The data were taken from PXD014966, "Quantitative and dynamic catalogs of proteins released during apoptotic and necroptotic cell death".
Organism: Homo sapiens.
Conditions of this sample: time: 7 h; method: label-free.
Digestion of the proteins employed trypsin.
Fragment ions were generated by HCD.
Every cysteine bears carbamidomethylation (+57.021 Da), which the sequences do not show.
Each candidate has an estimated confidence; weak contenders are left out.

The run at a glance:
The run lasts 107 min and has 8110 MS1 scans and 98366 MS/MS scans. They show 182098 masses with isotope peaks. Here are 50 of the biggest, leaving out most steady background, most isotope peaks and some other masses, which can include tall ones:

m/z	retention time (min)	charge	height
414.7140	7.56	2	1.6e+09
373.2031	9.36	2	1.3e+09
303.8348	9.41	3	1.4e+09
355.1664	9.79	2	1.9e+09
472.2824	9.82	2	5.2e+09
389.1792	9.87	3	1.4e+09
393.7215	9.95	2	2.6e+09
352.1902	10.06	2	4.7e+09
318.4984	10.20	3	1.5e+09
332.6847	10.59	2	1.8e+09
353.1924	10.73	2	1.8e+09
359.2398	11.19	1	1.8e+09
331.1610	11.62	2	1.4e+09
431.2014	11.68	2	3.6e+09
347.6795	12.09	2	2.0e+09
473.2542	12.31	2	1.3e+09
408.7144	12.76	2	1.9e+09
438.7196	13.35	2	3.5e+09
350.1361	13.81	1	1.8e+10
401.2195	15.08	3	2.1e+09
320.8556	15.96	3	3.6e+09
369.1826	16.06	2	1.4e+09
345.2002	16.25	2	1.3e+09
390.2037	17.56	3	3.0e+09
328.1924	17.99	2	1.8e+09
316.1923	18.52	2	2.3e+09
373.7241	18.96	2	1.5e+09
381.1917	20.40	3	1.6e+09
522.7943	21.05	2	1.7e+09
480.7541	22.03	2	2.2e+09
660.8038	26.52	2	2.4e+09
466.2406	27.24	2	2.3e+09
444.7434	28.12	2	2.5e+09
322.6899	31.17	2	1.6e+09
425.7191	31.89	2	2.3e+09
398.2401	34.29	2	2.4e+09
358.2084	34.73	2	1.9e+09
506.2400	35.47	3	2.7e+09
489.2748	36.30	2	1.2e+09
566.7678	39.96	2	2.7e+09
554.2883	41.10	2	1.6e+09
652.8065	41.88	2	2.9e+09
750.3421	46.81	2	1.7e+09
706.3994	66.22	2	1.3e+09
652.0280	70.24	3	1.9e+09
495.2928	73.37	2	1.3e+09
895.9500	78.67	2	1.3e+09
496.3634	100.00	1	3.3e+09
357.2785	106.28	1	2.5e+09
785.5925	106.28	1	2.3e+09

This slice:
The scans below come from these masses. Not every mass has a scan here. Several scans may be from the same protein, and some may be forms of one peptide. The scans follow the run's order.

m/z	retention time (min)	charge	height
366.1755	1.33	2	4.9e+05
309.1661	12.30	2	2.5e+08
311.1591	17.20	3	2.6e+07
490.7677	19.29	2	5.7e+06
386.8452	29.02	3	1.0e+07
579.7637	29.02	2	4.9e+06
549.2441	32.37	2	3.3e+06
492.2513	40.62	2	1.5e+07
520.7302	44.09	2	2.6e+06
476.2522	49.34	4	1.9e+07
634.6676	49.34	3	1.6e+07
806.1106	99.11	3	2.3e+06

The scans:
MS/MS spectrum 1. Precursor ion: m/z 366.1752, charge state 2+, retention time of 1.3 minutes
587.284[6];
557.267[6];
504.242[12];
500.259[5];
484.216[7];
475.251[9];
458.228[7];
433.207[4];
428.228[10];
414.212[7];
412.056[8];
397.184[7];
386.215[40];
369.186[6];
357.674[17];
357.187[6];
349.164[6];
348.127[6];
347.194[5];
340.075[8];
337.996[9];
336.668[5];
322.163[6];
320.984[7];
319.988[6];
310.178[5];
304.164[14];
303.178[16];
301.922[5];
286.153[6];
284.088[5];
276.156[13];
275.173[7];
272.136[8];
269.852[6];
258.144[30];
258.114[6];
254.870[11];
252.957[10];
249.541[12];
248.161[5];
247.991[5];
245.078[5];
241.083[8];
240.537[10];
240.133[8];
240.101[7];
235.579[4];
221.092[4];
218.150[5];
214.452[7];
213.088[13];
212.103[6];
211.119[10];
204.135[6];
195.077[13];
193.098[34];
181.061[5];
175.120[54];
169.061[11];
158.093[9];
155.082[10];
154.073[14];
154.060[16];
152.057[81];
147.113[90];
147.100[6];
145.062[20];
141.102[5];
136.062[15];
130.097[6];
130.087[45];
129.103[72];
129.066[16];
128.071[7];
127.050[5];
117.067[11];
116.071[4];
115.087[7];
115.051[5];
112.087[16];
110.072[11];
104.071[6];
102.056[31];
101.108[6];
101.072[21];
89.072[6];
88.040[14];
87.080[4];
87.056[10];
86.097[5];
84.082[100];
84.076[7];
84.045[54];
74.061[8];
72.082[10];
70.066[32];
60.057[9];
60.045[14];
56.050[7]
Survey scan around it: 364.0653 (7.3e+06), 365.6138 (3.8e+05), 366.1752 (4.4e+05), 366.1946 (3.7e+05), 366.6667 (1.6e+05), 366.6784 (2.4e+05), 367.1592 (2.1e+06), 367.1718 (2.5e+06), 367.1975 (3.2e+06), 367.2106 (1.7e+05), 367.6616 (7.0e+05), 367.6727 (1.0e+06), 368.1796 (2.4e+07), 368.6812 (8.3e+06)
Sequence: SGSNPNR (90%)
Protein: DNA repair protein XRCC1 (XRCC1, P18887)
Fragment matches:
- a1, 60.045
- imm. P, 70.066
- imm. N, 87.056
- imm. R-NH3, 112.087
- a2, 117.067
- b2-H2O, 127.050
- b2, 145.062
- y1-NH3, 158.093
- y1, 175.120
- y2-NH3, 272.136
- y3-NH3, 369.186
- y3, 386.215
- y4, 500.259

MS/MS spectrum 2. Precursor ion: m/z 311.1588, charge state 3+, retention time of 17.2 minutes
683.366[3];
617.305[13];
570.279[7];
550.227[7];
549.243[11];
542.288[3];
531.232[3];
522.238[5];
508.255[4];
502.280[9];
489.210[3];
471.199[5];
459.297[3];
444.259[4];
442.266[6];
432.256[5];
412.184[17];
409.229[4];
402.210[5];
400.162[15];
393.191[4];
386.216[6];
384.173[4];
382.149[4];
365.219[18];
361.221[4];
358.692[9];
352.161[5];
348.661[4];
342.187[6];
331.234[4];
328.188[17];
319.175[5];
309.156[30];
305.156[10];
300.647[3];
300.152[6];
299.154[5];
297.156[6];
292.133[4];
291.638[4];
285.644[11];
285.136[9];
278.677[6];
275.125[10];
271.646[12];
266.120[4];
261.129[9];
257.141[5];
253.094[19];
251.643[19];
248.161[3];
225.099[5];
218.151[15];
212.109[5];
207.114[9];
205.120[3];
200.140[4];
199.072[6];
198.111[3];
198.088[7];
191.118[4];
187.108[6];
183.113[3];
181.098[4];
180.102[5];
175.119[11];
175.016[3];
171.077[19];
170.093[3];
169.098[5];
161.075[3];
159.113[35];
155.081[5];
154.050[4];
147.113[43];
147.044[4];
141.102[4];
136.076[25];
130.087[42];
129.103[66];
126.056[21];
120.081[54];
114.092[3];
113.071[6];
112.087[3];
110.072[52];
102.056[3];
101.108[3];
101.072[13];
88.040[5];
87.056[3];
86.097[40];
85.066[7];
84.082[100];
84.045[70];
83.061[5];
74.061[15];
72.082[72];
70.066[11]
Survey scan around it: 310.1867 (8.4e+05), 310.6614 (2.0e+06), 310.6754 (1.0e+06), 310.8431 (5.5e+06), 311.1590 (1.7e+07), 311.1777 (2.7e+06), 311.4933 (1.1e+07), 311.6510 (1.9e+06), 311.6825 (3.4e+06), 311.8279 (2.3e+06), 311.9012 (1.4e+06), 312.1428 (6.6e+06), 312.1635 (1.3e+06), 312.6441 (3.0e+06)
Sequence: QSVDHFAK (99%)
Protein: eIF5-mimic protein 1 (BZW2, Q9Y6E2)
Fragment matches:
- imm. V, 72.082
- y1^2, 74.061
- imm. Q-NH3, 84.045
- imm. K-NH3, 84.082
- imm. D, 88.040
- a1, 101.072
- imm. K, 101.108
- imm. H, 110.072
- imm. F, 120.081
- y1-H2O, 129.103
- y1-NH3, 130.087
- y1, 147.113
- internal SV-CO, 159.113
- internal SV-H2O, 169.098
- y3^2, 183.113
- internal SV, 187.108
- b2-H2O, 198.088
- b2-NH3, 199.072
- y2-H2O, 200.140
- y2, 218.151
- internal DH-CO, 225.099
- y4^2, 251.643
- internal DH, 253.094
- internal HF-CO, 257.141
- b5-H2O^2, 275.125
- internal HF, 285.136
- b3-H2O, 297.156
- y5-H2O^2, 300.152
- y5-NH3^2, 300.647
- prec-H2O^3, 305.156
- y5^2, 309.156
- b6-H2O^2, 348.661
- internal VDH, 352.161
- y6^2, 358.692
- y3, 365.219
- internal DHF, 400.162
- y7^2, 402.210
- b4-H2O, 412.184
- internal DHFA, 471.199
- y4, 502.280
- b5-H2O, 549.243
- b5-NH3, 550.227
- y5, 617.305

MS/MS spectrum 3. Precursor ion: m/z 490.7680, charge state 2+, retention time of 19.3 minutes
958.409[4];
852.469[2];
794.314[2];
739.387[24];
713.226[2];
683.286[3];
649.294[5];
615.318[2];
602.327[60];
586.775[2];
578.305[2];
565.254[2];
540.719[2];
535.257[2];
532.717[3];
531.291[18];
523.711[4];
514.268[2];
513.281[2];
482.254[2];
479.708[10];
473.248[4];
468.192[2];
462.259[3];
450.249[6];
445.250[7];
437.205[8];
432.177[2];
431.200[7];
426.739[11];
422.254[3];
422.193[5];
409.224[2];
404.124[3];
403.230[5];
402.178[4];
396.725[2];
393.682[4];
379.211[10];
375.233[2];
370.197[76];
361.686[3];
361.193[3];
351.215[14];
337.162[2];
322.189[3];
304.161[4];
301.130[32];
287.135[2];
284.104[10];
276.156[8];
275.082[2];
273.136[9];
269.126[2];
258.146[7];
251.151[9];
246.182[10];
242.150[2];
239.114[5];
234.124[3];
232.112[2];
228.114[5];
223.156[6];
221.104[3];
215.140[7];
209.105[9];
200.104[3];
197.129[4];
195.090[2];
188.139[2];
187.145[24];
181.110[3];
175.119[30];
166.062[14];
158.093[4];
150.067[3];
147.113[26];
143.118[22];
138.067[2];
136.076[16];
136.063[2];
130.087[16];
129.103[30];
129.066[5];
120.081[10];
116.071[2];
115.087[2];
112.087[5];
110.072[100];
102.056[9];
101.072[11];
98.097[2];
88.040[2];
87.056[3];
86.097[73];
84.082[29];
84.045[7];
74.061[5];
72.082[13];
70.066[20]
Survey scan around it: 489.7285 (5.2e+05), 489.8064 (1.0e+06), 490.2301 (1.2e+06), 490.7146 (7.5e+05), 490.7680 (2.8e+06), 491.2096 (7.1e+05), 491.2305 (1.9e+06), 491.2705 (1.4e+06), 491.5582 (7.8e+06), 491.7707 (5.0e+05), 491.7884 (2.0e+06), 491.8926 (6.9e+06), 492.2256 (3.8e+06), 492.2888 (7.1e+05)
Sequence: LQHANELR (85%)
Protein: Cilia- and flagella-associated protein 45 (CFAP45, Q9UL16)
Fragment matches:
- imm. E-H2O, 84.045
- imm. L/I, 86.097
- imm. N, 87.056
- imm. Q, 101.072
- imm. E, 102.056
- imm. H, 110.072
- imm. R-NH3, 112.087
- y1-NH3, 158.093
- y1, 175.119
- internal HA-CO, 181.110
- internal HA, 209.105
- b2, 242.150
- internal QHA, 337.162
- a3, 351.215
- y6-NH3^2, 361.686
- y6^2, 370.197
- b3, 379.211
- a4, 422.254
- b4, 450.249
- prec-NH3^2, 482.254
- y4-H2O, 513.281
- y4-NH3, 514.268
- y4, 531.291
- y5, 602.327
- y6, 739.387

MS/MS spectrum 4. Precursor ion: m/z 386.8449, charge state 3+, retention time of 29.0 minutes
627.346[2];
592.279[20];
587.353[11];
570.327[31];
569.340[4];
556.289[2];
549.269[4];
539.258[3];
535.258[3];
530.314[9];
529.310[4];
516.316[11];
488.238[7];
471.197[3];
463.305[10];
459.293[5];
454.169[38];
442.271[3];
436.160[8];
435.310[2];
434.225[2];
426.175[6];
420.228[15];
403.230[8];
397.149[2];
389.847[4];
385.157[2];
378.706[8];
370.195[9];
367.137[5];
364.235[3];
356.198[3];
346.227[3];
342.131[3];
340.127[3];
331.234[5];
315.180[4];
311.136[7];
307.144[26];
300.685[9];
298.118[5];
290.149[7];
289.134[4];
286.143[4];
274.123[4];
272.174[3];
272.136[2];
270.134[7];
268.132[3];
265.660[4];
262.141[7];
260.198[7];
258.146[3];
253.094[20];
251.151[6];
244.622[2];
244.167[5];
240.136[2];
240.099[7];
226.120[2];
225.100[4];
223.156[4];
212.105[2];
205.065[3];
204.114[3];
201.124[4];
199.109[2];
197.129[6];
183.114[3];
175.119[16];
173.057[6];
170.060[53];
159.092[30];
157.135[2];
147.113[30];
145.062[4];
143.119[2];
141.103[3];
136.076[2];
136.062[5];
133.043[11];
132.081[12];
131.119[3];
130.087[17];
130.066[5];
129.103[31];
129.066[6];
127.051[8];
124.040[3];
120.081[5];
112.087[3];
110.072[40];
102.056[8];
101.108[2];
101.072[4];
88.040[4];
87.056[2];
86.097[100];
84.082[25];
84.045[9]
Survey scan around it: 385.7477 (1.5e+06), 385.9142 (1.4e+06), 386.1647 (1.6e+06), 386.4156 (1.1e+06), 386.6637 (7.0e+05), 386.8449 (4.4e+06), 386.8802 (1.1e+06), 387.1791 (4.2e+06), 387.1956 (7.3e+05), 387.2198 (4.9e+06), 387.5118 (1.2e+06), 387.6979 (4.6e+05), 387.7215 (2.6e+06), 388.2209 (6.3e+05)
Sequence: DHSGGIGDICK (99%)
Protein: Endoribonuclease LACTB2 (LACTB2, Q53H82)
Fragment matches:
- imm. K-NH3, 84.082
- imm. L/I, 86.097
- a1, 88.040
- imm. K, 101.108
- imm. H, 110.072
- b2^2, 127.051
- y1-H2O, 129.103
- y1-NH3, 130.087
- imm. C(cam), 133.043
- y1, 147.113
- a2, 225.100
- b2, 253.094
- y4^2, 268.132
- internal IGD, 286.143
- y2-H2O, 289.134
- y2, 307.144
- b3, 340.127
- b4, 397.149
- y3, 420.228
- a5, 426.175
- b5-H2O, 436.160
- b5, 454.169
- y4, 535.258
- y5, 592.279

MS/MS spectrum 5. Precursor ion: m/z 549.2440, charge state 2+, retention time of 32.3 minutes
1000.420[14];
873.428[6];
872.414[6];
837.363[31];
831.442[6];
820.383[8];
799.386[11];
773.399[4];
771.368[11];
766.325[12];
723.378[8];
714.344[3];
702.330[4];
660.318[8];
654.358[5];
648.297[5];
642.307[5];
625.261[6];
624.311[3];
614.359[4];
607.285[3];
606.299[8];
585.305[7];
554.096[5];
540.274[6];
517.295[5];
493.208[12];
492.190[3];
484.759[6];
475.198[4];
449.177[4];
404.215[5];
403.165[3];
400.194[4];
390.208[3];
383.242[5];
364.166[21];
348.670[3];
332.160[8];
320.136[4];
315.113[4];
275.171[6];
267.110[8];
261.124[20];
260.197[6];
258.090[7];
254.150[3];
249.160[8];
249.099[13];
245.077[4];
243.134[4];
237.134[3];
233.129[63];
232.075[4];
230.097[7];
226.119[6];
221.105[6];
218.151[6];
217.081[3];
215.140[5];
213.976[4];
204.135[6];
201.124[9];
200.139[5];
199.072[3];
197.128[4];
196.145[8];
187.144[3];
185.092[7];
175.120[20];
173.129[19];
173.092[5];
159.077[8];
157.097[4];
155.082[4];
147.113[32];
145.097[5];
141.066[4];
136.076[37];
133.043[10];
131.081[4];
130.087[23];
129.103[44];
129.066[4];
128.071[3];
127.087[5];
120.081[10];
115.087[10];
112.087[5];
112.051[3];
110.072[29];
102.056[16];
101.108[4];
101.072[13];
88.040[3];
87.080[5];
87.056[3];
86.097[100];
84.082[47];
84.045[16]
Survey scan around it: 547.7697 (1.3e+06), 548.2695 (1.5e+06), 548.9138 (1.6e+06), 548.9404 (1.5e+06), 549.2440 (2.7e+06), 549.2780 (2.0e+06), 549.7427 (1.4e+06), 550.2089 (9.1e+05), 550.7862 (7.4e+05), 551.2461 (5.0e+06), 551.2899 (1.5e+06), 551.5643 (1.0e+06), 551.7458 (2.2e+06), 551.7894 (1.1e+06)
Sequence: PYACLECGK (99%)
Protein: Zinc finger protein 787 (ZNF787, Q6DD87)
Fragment matches:
- imm. E-H2O, 84.045
- imm. K-NH3, 84.082
- imm. L/I, 86.097
- imm. K, 101.108
- imm. E, 102.056
- y1-H2O, 129.103
- y1-NH3, 130.087
- imm. C(cam), 133.043
- imm. Y, 136.076
- y1, 147.113
- y2, 204.135
- a2, 233.129
- b2, 261.124
- b3, 332.160
- y3, 364.166
- internal CLE, 403.165
- y4-H2O, 475.198
- b4, 492.190
- y4, 493.208
- y5, 606.299
- y6, 766.325
- y7, 837.363
- y8, 1000.420

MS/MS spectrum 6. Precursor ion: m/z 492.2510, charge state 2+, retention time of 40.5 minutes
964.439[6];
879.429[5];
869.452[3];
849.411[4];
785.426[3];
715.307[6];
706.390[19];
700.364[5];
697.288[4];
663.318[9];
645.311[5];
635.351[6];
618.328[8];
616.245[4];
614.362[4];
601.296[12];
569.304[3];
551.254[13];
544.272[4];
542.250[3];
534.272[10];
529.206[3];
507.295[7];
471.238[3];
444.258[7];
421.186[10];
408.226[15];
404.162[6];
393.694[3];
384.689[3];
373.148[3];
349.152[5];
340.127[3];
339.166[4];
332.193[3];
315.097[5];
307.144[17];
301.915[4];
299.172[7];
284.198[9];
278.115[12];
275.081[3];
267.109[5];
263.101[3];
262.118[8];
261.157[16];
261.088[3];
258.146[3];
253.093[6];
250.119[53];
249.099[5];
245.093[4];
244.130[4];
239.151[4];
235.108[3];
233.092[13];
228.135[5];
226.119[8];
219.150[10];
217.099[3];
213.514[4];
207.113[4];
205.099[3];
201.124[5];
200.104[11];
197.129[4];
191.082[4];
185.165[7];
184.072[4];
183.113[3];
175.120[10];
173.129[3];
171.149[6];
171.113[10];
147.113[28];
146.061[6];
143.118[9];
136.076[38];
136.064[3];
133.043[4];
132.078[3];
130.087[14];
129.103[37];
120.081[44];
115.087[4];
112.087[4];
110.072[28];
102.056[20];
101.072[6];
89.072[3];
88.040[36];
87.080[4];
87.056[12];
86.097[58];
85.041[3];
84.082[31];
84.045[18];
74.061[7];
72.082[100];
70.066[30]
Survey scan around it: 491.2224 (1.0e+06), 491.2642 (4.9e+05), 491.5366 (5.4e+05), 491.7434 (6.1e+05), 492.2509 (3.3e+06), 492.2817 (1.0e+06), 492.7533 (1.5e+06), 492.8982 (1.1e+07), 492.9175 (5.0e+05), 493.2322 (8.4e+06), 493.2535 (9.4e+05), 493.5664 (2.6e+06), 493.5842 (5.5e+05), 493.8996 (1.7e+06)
Sequence: NYAQVFNK (99%)
Protein: eIF5-mimic protein 1 (BZW2, Q9Y6E2)
Fragment matches:
- imm. V, 72.082
- imm. Q-NH3, 84.045
- imm. K-NH3, 84.082
- a1, 87.056
- imm. Q, 101.072
- imm. F, 120.081
- y1-H2O, 129.103
- y1-NH3, 130.087
- imm. Y, 136.076
- y1, 147.113
- y2-NH3, 244.130
- a2, 250.119
- b2-NH3, 261.088
- y2, 261.157
- b2, 278.115
- internal AQV, 299.172
- b3, 349.152
- y3, 408.226
- y4, 507.295
- y5-NH3, 618.328
- y5, 635.351
- y6, 706.390
- y7, 869.452
Further peaks fit a co-eluting peptide: VFEHDSVELNCK [z=3] - y2 307.144, y3 421.186, y4 534.272, y5 663.318, b6 715.307, y7 849.411, y8 964.439

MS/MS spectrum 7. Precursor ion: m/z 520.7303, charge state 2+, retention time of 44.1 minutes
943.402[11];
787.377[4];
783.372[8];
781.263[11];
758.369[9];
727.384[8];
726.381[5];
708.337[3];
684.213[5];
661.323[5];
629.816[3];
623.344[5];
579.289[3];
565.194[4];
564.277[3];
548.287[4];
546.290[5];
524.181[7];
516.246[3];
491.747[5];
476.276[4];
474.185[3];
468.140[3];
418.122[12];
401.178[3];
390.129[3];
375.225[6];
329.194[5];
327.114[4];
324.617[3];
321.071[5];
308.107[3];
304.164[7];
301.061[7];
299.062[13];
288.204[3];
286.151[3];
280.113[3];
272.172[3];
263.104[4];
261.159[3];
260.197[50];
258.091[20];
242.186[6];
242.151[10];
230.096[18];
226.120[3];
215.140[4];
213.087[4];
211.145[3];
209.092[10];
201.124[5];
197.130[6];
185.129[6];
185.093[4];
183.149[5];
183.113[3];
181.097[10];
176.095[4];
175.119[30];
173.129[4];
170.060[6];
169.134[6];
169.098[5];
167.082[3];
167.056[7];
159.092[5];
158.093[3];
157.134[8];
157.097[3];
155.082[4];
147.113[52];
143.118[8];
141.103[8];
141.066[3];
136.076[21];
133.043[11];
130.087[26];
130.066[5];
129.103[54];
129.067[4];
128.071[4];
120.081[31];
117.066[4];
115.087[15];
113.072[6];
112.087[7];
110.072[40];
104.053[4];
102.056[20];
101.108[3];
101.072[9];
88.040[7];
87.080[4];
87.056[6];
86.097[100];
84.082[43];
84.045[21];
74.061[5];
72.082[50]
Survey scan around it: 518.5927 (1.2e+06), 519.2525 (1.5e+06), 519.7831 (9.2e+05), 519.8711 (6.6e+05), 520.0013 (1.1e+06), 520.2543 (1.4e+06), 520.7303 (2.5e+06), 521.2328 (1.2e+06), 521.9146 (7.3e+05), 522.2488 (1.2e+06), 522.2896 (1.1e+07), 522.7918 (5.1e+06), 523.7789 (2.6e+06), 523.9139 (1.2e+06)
Sequence: PCCFTDLK (99%)
Protein: N-alpha-acetyltransferase 25, NatB auxiliary subunit (NAA25, Q14CX7)
Fragment matches:
- imm. T, 74.061
- imm. K-NH3, 84.082
- imm. L/I, 86.097
- imm. D, 88.040
- imm. K, 101.108
- imm. F, 120.081
- y1-H2O, 129.103
- y1-NH3, 130.087
- imm. C(cam), 133.043
- y1, 147.113
- a2, 230.096
- y2-H2O, 242.186
- b2, 258.091
- y2, 260.197
- y3, 375.225
- a3, 390.129
- b3, 418.122
- internal CCF, 468.140
- y4, 476.276
- internal CFTD, 524.181
- b4, 565.194
- y5, 623.344
- b6, 781.263
- y6, 783.372
- y7, 943.402

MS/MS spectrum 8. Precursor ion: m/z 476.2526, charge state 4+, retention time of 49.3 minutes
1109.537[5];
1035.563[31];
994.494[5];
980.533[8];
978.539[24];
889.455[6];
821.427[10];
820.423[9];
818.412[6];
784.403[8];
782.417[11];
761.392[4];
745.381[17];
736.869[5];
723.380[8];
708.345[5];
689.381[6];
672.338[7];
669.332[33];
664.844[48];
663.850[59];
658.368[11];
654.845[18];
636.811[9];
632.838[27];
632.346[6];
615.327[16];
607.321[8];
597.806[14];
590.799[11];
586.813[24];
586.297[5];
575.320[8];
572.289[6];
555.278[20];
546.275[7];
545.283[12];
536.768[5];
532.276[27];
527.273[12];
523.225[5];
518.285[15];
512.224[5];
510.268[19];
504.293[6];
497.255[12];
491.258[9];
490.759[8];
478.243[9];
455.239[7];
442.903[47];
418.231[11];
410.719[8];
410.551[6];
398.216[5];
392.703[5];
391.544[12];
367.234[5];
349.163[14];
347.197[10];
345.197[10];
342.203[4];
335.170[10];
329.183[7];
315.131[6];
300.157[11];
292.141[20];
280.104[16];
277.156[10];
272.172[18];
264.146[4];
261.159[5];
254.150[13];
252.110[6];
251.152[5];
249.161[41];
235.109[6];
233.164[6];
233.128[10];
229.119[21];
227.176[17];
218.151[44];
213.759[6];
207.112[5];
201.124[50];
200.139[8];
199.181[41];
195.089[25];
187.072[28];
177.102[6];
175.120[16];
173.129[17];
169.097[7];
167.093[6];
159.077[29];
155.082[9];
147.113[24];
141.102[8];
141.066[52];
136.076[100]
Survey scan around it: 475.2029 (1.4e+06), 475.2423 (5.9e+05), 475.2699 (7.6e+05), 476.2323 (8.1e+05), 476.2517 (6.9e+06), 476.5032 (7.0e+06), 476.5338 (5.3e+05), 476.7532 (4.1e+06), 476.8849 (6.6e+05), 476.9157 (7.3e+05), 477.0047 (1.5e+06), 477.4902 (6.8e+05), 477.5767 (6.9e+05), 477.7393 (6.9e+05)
Sequence: ADIIYPGHGPVIHNAEAK (99%)
Protein: Endoribonuclease LACTB2 (LACTB2, Q53H82)
Fragment matches:
- imm. Y, 136.076
- y1, 147.113
- internal PG, 155.082
- a2, 159.077
- internal GH-CO, 167.093
- b2, 187.072
- internal GH, 195.089
- internal II-CO, 199.181
- y2-H2O, 200.139
- y2-NH3, 201.124
- y2, 218.151
- internal II, 227.176
- internal DI, 229.119
- internal IY-CO, 249.161
- internal IH, 251.152
- internal HN, 252.110
- internal GPV, 254.150
- internal IY, 277.156
- internal PGH, 292.141
- b3, 300.157
- internal NAE, 315.131
- y3-H2O, 329.183
- y6^2, 335.170
- internal DII, 342.203
- y3, 347.197
- internal PGHG, 349.163
- internal GPVI, 367.234
- y11^3, 391.544
- y12^3, 410.551
- y4, 418.231
- y13^3, 442.903
- y14^3, 497.255
- y10^2, 518.285
- y5, 532.276
- internal PGHGPV, 545.283
- y11^2, 586.813
- y12^2, 615.327
- y13-H2O^2, 654.845
- y13^2, 663.850
- y6, 669.332
- y14-NH3^2, 736.869
- y14^2, 745.381
- y7, 782.417
- y9, 978.539
- y10, 1035.563

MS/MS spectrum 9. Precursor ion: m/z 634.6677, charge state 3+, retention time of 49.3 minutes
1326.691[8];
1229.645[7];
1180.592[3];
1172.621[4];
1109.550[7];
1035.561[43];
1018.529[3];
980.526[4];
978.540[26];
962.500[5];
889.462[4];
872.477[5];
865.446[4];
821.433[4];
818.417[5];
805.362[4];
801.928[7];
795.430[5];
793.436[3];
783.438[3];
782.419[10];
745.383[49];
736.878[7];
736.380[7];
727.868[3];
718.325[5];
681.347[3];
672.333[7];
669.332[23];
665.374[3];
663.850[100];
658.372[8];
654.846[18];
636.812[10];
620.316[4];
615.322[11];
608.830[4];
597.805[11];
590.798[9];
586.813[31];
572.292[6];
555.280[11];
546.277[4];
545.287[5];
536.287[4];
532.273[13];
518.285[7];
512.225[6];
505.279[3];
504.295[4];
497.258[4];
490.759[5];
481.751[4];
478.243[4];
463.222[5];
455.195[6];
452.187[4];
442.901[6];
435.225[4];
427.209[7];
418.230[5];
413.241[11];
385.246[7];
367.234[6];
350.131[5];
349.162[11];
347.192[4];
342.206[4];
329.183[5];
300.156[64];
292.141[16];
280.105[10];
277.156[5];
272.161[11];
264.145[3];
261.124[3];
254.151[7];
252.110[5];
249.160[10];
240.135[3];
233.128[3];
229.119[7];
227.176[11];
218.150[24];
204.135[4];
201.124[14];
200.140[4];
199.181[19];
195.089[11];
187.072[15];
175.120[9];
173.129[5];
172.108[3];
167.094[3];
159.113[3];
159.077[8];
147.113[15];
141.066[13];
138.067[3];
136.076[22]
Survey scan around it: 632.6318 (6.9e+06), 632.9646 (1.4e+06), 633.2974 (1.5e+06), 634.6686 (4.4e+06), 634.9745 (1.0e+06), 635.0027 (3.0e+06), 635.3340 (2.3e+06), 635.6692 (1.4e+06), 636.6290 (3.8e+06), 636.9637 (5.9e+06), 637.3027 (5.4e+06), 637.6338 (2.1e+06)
Same neutral mass as scan 8, at another charge and at about the same time. Shared peaks include scan 8's y7, y9, y10, y10^2, y11^2, y12^2, y13^2 and y14^2.
Sequence: ADIIYPGHGPVIHNAEAK (99%)
Protein: Endoribonuclease LACTB2 (LACTB2, Q53H82)
Fragment matches:
- imm. Y, 136.076
- y1, 147.113
- a2, 159.077
- internal GH-CO, 167.094
- b2, 187.072
- internal GH, 195.089
- internal II-CO, 199.181
- y2-H2O, 200.140
- y2-NH3, 201.124
- y2, 218.150
- internal II, 227.176
- internal DI, 229.119
- internal YP-CO, 233.128
- internal IY-CO, 249.160
- internal HN, 252.110
- internal GPV, 254.151
- internal YP, 261.124
- a3, 272.161
- internal IY, 277.156
- internal PGH, 292.141
- b3, 300.156
- y3-H2O, 329.183
- internal DII, 342.206
- y3, 347.192
- internal PGHG, 349.162
- internal GPVI, 367.234
- a4, 385.246
- b4, 413.241
- y4, 418.230
- internal HNAE, 452.187
- y10^2, 518.285
- y5, 532.273
- internal PGHGPV, 545.287
- y11^2, 586.813
- y12^2, 615.322
- y13-H2O^2, 654.846
- y13^2, 663.850
- y6, 669.332
- y14-H2O^2, 736.380
- y14-H2O^2+i, 736.878
- y14^2, 745.383
- y7, 782.419
- y15^2, 801.928
- y9, 978.540
- y10-NH3, 1018.529
- y10, 1035.561
- y11, 1172.621
- y12, 1229.645
- y13, 1326.691

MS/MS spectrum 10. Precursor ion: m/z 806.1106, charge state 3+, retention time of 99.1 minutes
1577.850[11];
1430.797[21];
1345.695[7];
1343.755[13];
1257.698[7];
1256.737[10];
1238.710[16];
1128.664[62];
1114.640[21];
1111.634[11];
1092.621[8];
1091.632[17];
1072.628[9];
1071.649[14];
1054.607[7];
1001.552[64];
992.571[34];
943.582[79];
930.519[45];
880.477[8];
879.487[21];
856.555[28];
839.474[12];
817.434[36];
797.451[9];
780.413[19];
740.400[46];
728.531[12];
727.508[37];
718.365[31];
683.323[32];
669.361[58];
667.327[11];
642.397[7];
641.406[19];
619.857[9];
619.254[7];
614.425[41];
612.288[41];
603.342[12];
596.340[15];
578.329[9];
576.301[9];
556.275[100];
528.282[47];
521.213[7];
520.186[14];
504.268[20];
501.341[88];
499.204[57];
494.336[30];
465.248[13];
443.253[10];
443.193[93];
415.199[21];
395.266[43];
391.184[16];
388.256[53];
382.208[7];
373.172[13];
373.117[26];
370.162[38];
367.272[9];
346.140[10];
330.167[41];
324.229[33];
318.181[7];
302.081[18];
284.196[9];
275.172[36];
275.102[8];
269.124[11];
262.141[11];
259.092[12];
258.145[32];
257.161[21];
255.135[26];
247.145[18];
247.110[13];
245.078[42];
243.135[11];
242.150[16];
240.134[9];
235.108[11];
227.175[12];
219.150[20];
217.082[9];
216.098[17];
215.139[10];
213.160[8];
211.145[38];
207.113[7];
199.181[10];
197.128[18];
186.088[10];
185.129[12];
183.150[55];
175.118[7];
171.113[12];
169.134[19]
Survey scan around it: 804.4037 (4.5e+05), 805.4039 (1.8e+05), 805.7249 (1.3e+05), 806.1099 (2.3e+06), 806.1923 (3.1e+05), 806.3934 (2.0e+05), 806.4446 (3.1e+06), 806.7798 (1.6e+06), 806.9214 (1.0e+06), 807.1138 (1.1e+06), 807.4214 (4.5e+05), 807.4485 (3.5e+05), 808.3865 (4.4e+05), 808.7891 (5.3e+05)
Sequence: (-17.03)-QYAPLLAVFSSQGQSELILLQK (99%)
Protein: eIF5-mimic protein 1 (BZW2, Q9Y6E2)
Fragment matches:
- a2, 247.110
- y2-H2O, 257.161
- y2-NH3, 258.145
- b2, 275.102
- y2, 275.172
- internal LAV, 284.196
- internal AVF, 318.181
- internal PLL, 324.229
- internal SEL, 330.167
- b3, 346.140
- y3, 388.256
- internal APLL, 395.266
- a4, 415.199
- b4, 443.193
- internal SELI, 443.253
- internal PLLAV, 494.336
- y4, 501.341
- a5, 528.282
- b5, 556.275
- y5, 614.425
- y11-H2O^2, 619.857
- internal PLLAVF, 641.406
- b6, 669.361
- y6, 727.508
- b7, 740.400
- b8, 839.474
- y7, 856.555
- y8, 943.582
- y9-NH3, 1054.607
- y9, 1071.649
- y10-NH3, 1111.634
- y10, 1128.664
- y11-H2O, 1238.710
- y12, 1343.755
- b13, 1345.695
- y13, 1430.797
- y14, 1577.850

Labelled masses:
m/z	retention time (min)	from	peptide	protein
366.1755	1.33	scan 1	SGSNPNR	XRCC1
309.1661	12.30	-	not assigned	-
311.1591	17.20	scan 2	QSVDHFAK	BZW2
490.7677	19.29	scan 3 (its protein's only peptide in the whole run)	LQHANELR	CFAP45 (rests on one peptide)
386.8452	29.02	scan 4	DHSGGIGDICK	LACTB2
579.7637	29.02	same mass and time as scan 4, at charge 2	DHSGGIGDICK	LACTB2
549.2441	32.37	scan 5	PYACLECGK	ZNF787
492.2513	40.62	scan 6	NYAQVFNK	BZW2
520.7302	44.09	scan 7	PCCFTDLK	NAA25
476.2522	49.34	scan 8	ADIIYPGHGPVIHNAEAK	LACTB2
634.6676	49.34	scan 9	ADIIYPGHGPVIHNAEAK	LACTB2
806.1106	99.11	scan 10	(-17.03)-QYAPLLAVFSSQGQSELILLQK	BZW2

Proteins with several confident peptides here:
- Scans 2, 6 and 10: 3 peptides of eIF5-mimic protein 1 (BZW2, Q9Y6E2). These scans cover residues 110-117, 225-232 and 324-345 of its 419 residues.
- Scans 4, 8 and 9: 2 peptides of Endoribonuclease LACTB2 (LACTB2, Q53H82). These scans cover residues 81-91 and 192-209 of its 288 residues.